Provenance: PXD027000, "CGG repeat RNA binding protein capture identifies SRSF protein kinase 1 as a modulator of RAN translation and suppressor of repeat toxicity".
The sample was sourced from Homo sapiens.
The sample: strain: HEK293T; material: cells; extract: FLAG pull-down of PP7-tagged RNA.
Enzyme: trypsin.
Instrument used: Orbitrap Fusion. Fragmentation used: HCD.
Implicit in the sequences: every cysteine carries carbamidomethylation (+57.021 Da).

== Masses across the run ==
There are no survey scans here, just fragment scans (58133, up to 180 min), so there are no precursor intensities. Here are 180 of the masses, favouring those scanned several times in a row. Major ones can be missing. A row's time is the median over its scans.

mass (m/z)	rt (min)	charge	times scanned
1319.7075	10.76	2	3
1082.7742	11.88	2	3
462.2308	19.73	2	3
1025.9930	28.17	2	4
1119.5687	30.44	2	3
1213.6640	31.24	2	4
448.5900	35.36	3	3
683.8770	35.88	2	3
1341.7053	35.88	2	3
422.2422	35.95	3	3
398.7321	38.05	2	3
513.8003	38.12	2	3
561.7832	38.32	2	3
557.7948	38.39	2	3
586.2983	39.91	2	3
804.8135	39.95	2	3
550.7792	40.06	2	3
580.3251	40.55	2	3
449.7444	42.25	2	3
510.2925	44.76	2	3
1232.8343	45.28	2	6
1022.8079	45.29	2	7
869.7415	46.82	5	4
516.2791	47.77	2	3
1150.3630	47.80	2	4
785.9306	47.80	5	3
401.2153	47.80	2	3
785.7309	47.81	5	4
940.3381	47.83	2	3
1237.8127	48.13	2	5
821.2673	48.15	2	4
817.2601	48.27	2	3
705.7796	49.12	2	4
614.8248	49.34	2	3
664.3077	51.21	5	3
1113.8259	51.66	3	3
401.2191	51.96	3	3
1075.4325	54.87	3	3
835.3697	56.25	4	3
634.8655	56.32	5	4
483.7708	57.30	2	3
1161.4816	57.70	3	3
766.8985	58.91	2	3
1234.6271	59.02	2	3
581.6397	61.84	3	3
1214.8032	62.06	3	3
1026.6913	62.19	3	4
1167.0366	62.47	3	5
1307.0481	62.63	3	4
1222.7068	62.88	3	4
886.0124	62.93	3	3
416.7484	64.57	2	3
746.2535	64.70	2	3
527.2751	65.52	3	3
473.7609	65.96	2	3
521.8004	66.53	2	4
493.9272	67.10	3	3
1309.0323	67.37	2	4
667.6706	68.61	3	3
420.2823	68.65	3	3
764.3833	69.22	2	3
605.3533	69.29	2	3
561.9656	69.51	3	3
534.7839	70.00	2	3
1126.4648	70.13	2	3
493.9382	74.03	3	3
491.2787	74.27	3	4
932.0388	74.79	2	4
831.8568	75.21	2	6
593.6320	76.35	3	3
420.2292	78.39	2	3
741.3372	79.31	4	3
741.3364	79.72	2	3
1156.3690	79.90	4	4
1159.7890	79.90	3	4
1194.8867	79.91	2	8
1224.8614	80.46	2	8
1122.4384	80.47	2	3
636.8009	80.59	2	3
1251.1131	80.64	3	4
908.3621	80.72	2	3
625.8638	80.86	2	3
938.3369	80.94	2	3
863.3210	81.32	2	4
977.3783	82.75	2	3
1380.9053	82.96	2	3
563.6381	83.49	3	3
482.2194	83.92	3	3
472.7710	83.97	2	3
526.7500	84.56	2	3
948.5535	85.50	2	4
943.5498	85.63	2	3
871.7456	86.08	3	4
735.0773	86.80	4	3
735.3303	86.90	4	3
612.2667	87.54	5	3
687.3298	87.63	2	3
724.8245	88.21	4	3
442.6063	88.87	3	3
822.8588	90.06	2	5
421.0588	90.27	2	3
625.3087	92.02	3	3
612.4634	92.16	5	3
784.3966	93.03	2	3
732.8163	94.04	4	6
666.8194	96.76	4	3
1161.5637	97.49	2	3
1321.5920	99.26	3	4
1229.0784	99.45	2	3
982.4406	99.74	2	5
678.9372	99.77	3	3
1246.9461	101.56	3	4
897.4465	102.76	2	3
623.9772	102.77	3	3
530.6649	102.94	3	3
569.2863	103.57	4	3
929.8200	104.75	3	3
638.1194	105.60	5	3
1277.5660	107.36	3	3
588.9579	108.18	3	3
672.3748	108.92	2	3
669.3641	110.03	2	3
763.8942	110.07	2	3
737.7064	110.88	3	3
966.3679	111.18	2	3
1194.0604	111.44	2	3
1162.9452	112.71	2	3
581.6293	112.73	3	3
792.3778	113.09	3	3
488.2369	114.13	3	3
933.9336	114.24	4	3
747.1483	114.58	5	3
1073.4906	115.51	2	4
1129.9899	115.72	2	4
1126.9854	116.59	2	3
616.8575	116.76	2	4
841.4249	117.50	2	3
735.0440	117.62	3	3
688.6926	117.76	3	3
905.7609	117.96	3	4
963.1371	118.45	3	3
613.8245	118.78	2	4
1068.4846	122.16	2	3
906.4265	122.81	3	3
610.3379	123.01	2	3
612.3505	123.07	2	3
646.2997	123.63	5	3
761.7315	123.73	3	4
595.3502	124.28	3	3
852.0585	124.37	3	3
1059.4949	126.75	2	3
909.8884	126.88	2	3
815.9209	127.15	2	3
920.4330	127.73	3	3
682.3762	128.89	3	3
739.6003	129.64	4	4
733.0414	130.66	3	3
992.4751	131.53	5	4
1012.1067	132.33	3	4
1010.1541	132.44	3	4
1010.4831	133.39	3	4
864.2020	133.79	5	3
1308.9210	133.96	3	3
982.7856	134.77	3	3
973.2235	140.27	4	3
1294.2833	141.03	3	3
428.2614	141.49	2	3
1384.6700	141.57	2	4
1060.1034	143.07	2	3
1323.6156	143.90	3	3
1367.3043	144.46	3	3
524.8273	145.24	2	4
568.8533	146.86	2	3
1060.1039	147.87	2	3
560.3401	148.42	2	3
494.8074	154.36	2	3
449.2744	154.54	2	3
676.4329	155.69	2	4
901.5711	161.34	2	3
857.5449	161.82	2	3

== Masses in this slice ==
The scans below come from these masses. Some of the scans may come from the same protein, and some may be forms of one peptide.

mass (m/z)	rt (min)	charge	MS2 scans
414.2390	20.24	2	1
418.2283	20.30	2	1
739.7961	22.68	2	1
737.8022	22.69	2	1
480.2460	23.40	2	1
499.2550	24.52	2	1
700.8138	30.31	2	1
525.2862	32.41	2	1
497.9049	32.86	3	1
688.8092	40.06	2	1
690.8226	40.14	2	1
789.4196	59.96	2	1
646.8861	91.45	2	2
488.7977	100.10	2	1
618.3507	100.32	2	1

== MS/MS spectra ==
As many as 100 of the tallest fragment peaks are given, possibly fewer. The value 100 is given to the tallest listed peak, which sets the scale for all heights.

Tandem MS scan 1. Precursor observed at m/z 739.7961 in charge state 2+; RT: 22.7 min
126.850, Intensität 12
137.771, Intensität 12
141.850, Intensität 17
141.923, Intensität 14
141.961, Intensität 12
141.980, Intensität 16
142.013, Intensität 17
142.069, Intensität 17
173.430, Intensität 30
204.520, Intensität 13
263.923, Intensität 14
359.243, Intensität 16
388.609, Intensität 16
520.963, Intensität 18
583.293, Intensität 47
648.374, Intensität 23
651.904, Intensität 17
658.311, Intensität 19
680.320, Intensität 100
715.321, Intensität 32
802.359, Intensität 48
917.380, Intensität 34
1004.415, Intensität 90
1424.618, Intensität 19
Putative peptide: DGSSQSDSGEEQSR[Label:13C(6)15N(4)] (0.90)
Matched peaks:
y5	658.311
y6	715.321
y7	802.359
y8	917.380
y9	1004.415

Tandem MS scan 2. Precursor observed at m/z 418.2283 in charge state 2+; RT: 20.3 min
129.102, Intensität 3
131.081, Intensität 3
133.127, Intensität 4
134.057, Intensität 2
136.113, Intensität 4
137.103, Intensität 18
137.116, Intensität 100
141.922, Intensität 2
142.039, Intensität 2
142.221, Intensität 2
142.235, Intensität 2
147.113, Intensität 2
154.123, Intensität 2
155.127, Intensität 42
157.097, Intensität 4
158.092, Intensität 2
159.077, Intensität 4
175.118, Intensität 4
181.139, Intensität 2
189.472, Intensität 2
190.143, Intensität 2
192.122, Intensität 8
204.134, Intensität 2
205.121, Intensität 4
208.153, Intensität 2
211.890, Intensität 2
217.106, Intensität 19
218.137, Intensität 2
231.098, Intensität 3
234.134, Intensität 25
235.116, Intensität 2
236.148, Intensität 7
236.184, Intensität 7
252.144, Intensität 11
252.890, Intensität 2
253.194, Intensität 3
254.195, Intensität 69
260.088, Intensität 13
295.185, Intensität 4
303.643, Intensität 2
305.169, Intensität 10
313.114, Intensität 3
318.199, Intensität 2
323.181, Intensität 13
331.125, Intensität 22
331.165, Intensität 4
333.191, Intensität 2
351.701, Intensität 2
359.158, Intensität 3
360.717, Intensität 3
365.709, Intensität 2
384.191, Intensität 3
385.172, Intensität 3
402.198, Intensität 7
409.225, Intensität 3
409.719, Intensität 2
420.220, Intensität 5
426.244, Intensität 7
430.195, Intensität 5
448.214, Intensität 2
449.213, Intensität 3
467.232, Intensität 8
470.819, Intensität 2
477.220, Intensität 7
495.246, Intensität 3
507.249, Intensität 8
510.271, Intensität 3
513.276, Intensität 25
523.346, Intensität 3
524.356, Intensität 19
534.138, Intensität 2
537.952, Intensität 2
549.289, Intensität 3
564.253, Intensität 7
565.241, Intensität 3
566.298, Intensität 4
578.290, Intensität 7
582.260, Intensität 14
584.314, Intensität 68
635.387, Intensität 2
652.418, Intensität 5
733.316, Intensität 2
Putative peptide: DK[Label:13C(6)15N(2)]ASGDVK[Label:13C(6)15N(2)] (0.99)
Matched peaks:
internal-AS-CO	131.081
y1-H2O	137.116
y1	155.127
internal-AS	159.077
internal-K[Label:13C(6)15N(2)]A	208.153
b2-H2O	234.134
b2-NH3	235.116
y2-H2O	236.184
b2	252.144
y2	254.195
internal-SGD	260.088
a3	295.185
b3-H2O	305.169
b3	323.181
internal-ASGD	331.125
internal-SGDV	359.158
y7(2+)	360.717
prec-H2O(2+)	409.225
prec-NH3(2+)	409.719
y4	426.244
b5	467.232
y5	513.276
b6-H2O	564.253
y6-H2O	566.298
b6	582.260
y6	584.314

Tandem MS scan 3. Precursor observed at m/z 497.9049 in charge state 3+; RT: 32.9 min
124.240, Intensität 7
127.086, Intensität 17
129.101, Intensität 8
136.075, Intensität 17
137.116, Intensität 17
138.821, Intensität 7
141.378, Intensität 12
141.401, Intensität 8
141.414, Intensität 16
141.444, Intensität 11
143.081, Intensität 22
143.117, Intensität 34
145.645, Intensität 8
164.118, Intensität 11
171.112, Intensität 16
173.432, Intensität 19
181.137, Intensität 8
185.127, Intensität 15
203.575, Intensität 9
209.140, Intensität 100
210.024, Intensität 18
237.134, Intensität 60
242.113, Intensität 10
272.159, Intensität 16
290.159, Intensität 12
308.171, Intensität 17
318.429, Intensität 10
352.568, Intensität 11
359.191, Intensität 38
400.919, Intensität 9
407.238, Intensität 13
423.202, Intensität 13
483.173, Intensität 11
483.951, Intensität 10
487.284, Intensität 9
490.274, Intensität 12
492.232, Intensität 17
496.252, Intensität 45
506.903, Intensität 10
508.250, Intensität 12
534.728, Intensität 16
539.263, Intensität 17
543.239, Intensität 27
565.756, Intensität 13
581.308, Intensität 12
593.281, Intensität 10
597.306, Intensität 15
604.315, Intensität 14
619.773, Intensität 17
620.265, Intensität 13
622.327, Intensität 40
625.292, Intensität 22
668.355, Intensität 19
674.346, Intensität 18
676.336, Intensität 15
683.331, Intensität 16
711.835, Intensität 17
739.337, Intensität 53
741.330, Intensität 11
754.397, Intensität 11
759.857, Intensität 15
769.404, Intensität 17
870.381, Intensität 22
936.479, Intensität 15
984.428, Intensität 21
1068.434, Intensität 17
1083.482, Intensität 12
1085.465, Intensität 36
Putative peptide: HVAVTNMNEHSSR[Label:13C(6)15N(4)] (0.99)
Matched peaks:
internal-VA-CO	143.117
internal-VA	171.112
y1	185.127
a2	209.140
b2	237.134
y2	272.159
b3-H2O	290.159
b3	308.171
y3	359.191
b4	407.238
b5-H2O	490.274
prec-NH3(3+)	492.232
y4	496.252
y9-NH3(2+)	534.728
y9(2+)	543.239
b6-H2O	604.315
y11-NH3(2+)	619.773
b6	622.327
y5	625.292
y6	739.337
y7	870.381
y8	984.428
y9-NH3	1068.434
y9	1085.465

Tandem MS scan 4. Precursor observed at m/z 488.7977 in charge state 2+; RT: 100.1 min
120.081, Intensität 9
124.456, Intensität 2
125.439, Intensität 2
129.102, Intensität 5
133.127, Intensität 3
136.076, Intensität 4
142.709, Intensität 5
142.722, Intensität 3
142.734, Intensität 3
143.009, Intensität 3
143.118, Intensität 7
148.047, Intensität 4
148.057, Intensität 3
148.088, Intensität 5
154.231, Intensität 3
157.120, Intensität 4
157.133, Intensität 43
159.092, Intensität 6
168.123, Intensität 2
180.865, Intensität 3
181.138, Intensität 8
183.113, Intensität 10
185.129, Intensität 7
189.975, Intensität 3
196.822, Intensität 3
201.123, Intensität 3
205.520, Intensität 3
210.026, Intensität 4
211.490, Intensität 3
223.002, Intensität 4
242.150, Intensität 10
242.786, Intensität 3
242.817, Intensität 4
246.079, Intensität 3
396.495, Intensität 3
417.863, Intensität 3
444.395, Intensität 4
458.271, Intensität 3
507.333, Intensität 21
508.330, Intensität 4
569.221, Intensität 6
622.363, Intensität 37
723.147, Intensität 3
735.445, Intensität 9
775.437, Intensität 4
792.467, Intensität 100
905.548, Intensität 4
Putative peptide: ALGIDNVLR[Label:13C(6)] (0.99)
Matched peaks:
a2	157.133
y1	181.138
b2	185.129
b3	242.150
y4	507.333
y5	622.363
y6	735.445
y7-NH3	775.437
y7	792.467
y8	905.548

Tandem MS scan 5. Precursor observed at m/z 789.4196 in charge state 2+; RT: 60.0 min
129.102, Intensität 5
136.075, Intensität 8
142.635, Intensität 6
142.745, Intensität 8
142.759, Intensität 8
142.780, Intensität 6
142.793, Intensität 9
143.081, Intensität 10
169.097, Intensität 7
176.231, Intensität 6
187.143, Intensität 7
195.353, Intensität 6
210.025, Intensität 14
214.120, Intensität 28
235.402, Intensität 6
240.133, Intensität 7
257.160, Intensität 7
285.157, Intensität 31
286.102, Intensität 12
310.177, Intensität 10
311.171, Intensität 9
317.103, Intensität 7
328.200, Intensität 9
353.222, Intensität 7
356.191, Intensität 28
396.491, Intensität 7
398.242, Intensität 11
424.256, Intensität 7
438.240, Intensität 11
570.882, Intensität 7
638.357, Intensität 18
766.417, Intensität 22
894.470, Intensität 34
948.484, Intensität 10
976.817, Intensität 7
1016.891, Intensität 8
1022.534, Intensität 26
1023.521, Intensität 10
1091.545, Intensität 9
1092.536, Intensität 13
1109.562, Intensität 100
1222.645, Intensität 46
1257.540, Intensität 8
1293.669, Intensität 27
Putative peptide: AAAAALSQQQSLQER[Label:13C(6)] (0.99)
Matched peaks:
b2	143.081
b3	214.120
a4	257.160
b4	285.157
y2	310.177
a5	328.200
b5	356.191
y3	438.240
y5	638.357
y6	766.417
y7	894.470
y8	1022.534
y9-H2O	1091.545
y9-NH3	1092.536
y9	1109.562
y10	1222.645
y11	1293.669

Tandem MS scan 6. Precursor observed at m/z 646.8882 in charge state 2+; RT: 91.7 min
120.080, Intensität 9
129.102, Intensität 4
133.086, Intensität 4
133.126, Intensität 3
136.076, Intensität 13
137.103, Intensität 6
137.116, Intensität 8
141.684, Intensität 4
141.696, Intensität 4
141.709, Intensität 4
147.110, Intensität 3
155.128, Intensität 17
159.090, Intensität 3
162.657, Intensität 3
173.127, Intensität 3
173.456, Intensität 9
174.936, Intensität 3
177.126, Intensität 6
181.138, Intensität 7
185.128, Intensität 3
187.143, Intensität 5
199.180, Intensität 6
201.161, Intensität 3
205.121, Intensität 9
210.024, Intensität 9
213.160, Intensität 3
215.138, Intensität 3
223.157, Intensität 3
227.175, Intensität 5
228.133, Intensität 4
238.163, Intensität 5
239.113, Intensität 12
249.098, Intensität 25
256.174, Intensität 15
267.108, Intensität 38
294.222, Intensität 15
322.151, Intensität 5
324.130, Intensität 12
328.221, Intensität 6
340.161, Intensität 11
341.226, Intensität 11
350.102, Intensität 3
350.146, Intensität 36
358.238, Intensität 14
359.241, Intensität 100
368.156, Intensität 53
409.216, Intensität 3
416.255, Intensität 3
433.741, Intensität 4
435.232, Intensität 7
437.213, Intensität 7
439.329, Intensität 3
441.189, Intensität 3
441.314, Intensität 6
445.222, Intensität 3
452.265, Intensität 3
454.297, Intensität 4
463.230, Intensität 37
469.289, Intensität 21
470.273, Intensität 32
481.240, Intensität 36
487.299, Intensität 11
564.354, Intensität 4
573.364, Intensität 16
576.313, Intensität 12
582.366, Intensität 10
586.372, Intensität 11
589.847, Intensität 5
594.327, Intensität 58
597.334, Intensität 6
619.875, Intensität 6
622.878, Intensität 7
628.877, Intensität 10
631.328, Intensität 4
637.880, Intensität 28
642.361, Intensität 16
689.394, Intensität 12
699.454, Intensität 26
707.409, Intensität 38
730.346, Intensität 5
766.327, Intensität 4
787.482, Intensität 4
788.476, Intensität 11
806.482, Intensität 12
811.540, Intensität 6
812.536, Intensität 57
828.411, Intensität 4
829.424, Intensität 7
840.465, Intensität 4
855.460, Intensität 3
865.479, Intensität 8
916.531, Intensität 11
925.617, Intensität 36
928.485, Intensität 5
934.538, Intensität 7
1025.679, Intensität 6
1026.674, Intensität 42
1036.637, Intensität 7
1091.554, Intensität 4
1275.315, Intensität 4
Putative peptide: LLPYVLEK[Label:13C(6)15N(2)]GSR[Label:13C(6)15N(4)] (0.95)
Matched peaks:
Imm-Y	136.076
y1	185.128
a2	199.180
b2	227.175
b4-H2O	469.289
b4	487.299
y5-H2O	576.313
y5	594.327
prec-H2O(2+)	637.880
y6-H2O	689.394
b6	699.454
y6	707.409
y7-H2O	788.476
y7	806.482

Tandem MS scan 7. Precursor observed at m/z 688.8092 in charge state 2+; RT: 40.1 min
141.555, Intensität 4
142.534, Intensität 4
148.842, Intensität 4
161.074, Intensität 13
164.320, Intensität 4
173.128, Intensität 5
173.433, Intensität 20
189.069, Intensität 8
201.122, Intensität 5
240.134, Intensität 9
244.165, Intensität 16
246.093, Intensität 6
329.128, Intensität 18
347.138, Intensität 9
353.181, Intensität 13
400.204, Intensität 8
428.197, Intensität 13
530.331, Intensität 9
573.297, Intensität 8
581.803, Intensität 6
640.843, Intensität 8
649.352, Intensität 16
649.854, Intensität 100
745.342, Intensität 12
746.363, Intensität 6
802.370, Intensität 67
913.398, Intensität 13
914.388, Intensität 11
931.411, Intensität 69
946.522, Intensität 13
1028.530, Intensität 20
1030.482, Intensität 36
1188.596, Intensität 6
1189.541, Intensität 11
Putative peptide: GMGTVEGGDQSNPK (0.99)
Matched peaks:
a2	161.074
internal-TV-CO	173.128
b2	189.069
internal-TV	201.122
y2	244.165
b3	246.093
b4-H2O	329.128
b4	347.138
b5-H2O	428.197
y5	573.297
y7	745.342
y8	802.370
y9-H2O	913.398
y9-NH3	914.388
y9	931.411
y10	1030.482

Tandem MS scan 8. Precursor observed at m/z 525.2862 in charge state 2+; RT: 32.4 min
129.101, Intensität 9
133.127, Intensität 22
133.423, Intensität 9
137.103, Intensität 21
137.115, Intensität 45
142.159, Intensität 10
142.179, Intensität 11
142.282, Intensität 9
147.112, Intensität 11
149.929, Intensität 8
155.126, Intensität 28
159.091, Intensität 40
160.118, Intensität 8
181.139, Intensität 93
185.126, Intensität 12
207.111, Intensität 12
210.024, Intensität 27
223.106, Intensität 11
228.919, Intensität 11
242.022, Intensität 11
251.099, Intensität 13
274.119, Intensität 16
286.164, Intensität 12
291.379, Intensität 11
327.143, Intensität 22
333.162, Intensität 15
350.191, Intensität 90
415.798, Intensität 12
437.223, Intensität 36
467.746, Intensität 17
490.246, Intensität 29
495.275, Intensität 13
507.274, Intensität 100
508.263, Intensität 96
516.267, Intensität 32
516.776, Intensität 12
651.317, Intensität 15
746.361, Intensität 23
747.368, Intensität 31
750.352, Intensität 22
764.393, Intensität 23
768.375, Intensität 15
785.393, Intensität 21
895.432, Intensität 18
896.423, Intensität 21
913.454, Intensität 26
Putative peptide: K[Label:13C(6)15N(2)]QQEELMK[Label:13C(6)15N(2)] (0.99)
Matched peaks:
y1-H2O	137.115
y1	155.126
y2	286.164
prec-H2O(2+)	516.267
prec-NH3(2+)	516.776
b5	651.317
b6-NH3	747.368
b6	764.393
y6-NH3	768.375
y6	785.393
b7	895.432
y7-NH3	896.423
y7	913.454

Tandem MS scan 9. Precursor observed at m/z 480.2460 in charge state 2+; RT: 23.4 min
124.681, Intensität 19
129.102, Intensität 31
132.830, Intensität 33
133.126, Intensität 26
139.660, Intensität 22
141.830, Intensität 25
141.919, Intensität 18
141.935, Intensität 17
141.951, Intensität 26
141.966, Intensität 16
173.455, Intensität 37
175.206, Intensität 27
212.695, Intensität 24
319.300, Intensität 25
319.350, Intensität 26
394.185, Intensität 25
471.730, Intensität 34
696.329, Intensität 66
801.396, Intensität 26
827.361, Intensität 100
Putative peptide: K[Label:2H(4)]MEEEQR[Label:13C(6)] (0.45)
Matched peaks:
prec-NH3(2+)	471.730
y5	696.329
y6	827.361

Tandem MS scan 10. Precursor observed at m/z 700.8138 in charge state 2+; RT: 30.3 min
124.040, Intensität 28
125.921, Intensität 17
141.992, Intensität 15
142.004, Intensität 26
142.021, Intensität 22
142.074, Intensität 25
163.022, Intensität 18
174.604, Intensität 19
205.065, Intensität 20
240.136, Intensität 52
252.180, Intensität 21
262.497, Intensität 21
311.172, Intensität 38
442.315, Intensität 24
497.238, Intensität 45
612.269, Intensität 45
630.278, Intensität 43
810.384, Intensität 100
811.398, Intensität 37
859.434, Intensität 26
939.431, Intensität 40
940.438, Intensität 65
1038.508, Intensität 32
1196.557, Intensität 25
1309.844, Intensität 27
Putative peptide: GM[Oxidation]GTVEGGDQSNPK[Label:13C(6)15N(2)] (0.90)
Matched peaks:
b2	205.065
y2	252.180
y8	810.384
y9	939.431
y10	1038.508
y12	1196.557

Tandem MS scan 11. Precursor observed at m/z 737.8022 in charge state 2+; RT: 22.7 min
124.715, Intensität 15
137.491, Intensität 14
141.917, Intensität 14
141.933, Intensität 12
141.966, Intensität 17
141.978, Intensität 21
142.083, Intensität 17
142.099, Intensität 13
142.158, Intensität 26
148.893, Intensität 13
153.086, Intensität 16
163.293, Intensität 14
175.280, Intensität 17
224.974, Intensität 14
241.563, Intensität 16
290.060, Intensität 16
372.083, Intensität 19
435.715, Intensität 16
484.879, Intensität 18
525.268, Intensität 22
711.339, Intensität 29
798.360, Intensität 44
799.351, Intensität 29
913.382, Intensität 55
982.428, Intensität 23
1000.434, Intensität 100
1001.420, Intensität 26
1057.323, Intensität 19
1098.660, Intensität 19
Compared with scan 1, this peptide measures about 3.99 Da lighter. Shifted by that mass: scan 1's y6 to 711.339, y7 to 798.360, y8 to 913.382, y9 to 1000.434.
Putative peptide: DGSSQSDSGEEQSR[Label:13C(6)] (0.90)
Matched peaks:
y4	525.268
y6	711.339
y7	798.360
y8	913.382
y9-H2O	982.428
y9	1000.434

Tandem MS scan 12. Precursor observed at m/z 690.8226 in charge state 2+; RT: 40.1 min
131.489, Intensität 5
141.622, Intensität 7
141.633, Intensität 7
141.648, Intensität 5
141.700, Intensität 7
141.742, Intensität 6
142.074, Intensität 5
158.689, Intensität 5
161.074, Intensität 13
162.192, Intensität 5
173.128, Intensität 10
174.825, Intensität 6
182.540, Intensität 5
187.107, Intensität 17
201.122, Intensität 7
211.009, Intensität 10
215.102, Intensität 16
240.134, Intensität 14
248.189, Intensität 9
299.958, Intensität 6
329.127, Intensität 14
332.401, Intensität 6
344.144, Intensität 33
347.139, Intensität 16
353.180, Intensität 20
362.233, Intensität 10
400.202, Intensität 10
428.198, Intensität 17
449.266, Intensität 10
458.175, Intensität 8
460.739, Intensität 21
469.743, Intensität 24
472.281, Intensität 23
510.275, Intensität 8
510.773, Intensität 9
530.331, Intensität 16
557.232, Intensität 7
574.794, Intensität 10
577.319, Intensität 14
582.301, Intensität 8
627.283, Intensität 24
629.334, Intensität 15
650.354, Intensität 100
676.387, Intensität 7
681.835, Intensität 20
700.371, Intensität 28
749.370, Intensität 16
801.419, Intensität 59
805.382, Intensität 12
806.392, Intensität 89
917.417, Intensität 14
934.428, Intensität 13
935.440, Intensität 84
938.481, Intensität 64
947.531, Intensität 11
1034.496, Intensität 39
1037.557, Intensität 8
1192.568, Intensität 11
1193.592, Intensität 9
Against scan 7, this peptide measures about 4.03 Da heavier. The peaks in common include scan 7's b4. Shifted by that mass: that scan's y2 to 248.189, y5 to 577.319, y7 to 749.370, y8 to 806.392, y9 to 935.440.
Putative peptide: GMGTVEGGDQSNPK[Label:2H(4)] (0.99)
Matched peaks:
a2	161.074
y2	248.189
b4-H2O	329.127
b4	347.139
y3	362.233
b5-H2O	428.198
y4	449.266
b6-H2O	557.232
y5	577.319
y7	749.370
y8	806.392
y9-H2O	917.417
y9	935.440
y10	1034.496
y12	1192.568

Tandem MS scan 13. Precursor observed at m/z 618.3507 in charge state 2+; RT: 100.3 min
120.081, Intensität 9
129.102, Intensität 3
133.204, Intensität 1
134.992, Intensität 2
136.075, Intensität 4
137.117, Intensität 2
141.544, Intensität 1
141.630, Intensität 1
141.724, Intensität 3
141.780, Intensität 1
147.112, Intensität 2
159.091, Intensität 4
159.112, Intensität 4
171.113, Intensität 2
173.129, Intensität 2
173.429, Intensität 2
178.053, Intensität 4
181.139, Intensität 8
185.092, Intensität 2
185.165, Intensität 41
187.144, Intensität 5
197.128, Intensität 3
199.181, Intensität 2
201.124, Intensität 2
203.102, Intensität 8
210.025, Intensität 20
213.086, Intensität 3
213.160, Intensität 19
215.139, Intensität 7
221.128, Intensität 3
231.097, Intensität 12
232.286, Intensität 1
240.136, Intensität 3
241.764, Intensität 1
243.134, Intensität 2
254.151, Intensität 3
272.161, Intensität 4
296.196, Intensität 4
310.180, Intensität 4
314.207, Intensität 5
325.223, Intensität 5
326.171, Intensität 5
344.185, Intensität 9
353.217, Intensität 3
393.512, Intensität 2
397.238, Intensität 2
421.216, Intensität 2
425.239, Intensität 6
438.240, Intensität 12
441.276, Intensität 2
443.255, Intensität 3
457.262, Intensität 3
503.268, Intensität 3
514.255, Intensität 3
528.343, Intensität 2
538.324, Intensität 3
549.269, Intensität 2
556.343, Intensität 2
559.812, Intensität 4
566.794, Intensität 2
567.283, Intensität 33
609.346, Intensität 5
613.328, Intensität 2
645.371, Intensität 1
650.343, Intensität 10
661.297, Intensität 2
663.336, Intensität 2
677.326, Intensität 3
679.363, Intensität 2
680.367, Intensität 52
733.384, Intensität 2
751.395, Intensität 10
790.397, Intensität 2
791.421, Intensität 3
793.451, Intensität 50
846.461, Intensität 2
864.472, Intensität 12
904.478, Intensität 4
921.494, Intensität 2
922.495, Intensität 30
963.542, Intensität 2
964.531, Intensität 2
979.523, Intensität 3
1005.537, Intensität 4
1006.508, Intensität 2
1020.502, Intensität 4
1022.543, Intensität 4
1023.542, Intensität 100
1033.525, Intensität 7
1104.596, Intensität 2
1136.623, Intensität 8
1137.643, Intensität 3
Putative peptide: VLTELLEQER[Label:13C(6)] (0.99)
Matched peaks:
y1	181.139
a2	185.165
internal-LT-CO	187.144
internal-LT-H2O	197.128
internal-TE-CO	203.102
internal-TE-H2O	213.086
b2	213.160
internal-LT	215.139
internal-TE	231.097
internal-EL	243.134
b3-H2O	296.196
y2	310.180
b3	314.207
internal-LTE-H2O	326.171
internal-LTE	344.185
y3-NH3	421.216
b4-H2O	425.239
y3	438.240
b4	443.255
y8-H2O(2+)	503.268
b5-H2O	538.324
y4-H2O	549.269
y9-H2O(2+)	559.812
y4	567.283
prec-H2O(2+)	609.346
y5-NH3	663.336
y5	680.367
y6	793.451
y7-H2O	904.478
y7	922.495
y8-H2O	1005.537
y8-NH3	1006.508
y8	1023.542
y9	1136.623

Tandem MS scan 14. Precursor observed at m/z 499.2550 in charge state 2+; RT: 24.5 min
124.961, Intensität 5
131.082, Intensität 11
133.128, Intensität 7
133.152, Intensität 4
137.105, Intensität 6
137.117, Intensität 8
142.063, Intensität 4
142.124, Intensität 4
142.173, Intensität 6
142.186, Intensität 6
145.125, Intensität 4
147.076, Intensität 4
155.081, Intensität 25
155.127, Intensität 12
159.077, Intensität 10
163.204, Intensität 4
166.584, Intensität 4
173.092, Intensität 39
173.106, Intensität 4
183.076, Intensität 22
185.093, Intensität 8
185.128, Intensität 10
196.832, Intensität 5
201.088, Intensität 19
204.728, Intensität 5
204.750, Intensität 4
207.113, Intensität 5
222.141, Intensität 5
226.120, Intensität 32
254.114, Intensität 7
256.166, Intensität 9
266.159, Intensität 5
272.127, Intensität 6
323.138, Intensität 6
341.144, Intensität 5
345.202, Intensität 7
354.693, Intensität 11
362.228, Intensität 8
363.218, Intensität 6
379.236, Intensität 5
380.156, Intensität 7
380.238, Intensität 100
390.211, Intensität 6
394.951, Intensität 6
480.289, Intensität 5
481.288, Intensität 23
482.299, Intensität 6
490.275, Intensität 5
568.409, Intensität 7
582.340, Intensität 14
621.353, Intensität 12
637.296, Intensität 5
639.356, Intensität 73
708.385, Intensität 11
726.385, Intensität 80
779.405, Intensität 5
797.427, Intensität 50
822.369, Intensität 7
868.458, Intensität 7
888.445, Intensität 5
Putative peptide: EAASGTTPQK[Label:13C(6)15N(2)] (0.99)
Matched peaks:
internal-AS-CO	131.082
y1-H2O	137.117
y1	155.127
internal-AS	159.077
a2	173.092
b2-H2O	183.076
b2	201.088
internal-PQ	226.120
b3-H2O	254.114
y2-NH3	266.159
b3	272.127
b4-H2O	341.144
y7-H2O(2+)	354.693
y3-H2O	362.228
y3-NH3	363.218
y3	380.238
y8-H2O(2+)	390.211
y4	481.288
y5	582.340
y6-H2O	621.353
y6	639.356
y7-H2O	708.385
y7	726.385
y8-H2O	779.405
y8	797.427
y9	868.458

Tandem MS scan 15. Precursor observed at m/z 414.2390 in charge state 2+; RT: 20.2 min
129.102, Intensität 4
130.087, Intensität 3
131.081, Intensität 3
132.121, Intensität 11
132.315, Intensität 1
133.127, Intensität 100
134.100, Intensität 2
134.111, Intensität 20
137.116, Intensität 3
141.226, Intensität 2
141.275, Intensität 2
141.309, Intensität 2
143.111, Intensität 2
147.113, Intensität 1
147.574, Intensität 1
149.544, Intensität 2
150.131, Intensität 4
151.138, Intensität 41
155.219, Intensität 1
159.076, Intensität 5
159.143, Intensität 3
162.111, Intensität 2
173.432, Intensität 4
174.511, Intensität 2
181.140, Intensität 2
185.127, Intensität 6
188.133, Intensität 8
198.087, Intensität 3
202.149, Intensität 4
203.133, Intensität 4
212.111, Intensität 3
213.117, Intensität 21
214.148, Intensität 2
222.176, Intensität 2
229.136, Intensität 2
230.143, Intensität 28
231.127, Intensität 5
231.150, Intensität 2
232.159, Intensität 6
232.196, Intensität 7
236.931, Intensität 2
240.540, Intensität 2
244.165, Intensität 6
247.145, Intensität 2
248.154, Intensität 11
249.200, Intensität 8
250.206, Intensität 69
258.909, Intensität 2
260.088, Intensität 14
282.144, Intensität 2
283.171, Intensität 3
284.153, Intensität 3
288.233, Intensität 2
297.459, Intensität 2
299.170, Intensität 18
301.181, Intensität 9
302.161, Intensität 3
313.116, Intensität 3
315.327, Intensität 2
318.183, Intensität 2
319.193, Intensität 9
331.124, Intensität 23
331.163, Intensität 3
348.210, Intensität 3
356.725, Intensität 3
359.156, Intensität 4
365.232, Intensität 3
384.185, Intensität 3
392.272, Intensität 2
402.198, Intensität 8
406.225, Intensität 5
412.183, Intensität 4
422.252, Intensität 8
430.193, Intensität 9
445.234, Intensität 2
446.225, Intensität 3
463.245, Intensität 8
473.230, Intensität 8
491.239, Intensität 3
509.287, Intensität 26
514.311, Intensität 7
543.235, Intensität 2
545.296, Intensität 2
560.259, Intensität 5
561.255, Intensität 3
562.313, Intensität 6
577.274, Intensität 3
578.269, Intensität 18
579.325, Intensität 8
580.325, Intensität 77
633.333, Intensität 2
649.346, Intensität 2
Putative peptide: DK[Label:2H(4)]ASGDVK[Label:2H(4)] (0.99)
Matched peaks:
internal-AS-CO	131.081
y1-H2O	133.127
y1-NH3	134.111
y1	151.138
internal-AS	159.076
b2-H2O	230.143
b2-NH3	231.127
y2-H2O	232.196
b2	248.154
y2	250.206
internal-SGD	260.088
b3-H2O	301.181
b3	319.193
internal-ASGD	331.124
y3-NH3	348.210
y7(2+)	356.725
internal-SGDV	359.156
y3	365.232
b4	406.225
y4	422.252
b5-H2O	445.234
b5	463.245
y5	509.287
b6-H2O	560.259
y6-H2O	562.313
b6	578.269
y6	580.325

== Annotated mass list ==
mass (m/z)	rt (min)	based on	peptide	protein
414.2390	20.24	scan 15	DK[Label:2H(4)]ASGDVK[Label:2H(4)]	TCOF1
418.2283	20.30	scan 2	DK[Label:13C(6)15N(2)]ASGDVK[Label:13C(6)15N(2)]	TCOF1
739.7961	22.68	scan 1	DGSSQSDSGEEQSR[Label:13C(6)15N(4)]	CACTIN
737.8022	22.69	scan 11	DGSSQSDSGEEQSR[Label:13C(6)]	CACTIN
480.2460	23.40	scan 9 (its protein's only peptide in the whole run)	K[Label:2H(4)]MEEEQR[Label:13C(6)] (only a guess)	TRIR, if the peptide is right (rests on one peptide)
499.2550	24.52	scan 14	EAASGTTPQK[Label:13C(6)15N(2)]	TCOF1
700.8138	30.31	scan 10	GM[Oxidation]GTVEGGDQSNPK[Label:13C(6)15N(2)]	TCOF1
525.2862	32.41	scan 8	K[Label:13C(6)15N(2)]QQEELMK[Label:13C(6)15N(2)]	CACTIN
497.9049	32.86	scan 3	HVAVTNMNEHSSR[Label:13C(6)15N(4)]	KIF5B (or a close relative)
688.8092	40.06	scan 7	GMGTVEGGDQSNPK	TCOF1
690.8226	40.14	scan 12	GMGTVEGGDQSNPK[Label:2H(4)]	TCOF1
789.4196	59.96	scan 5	AAAAALSQQQSLQER[Label:13C(6)]	CACTIN
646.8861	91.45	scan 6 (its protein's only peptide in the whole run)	LLPYVLEK[Label:13C(6)15N(2)]GSR[Label:13C(6)15N(4)]	INHBB (rests on one peptide)
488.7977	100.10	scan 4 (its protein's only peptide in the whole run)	ALGIDNVLR[Label:13C(6)]	DHX35 (rests on one peptide)
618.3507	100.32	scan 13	VLTELLEQER[Label:13C(6)]	TCOF1

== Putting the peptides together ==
- Scans 1, 5, 8 and 11: 3 peptides of Splicing factor Cactin (CACTIN, Q8WUQ7). These scans cover residues 83-96, 129-143 and 151-158 of its 758 residues.
- Scans 2, 7, 10, 12, 13, 14 and 15: 4 peptides of Treacle protein (TCOF1, Q13428). These scans cover residues 1264-1273, 1318-1327, 1393-1400 and 1424-1437 of its 1488 residues.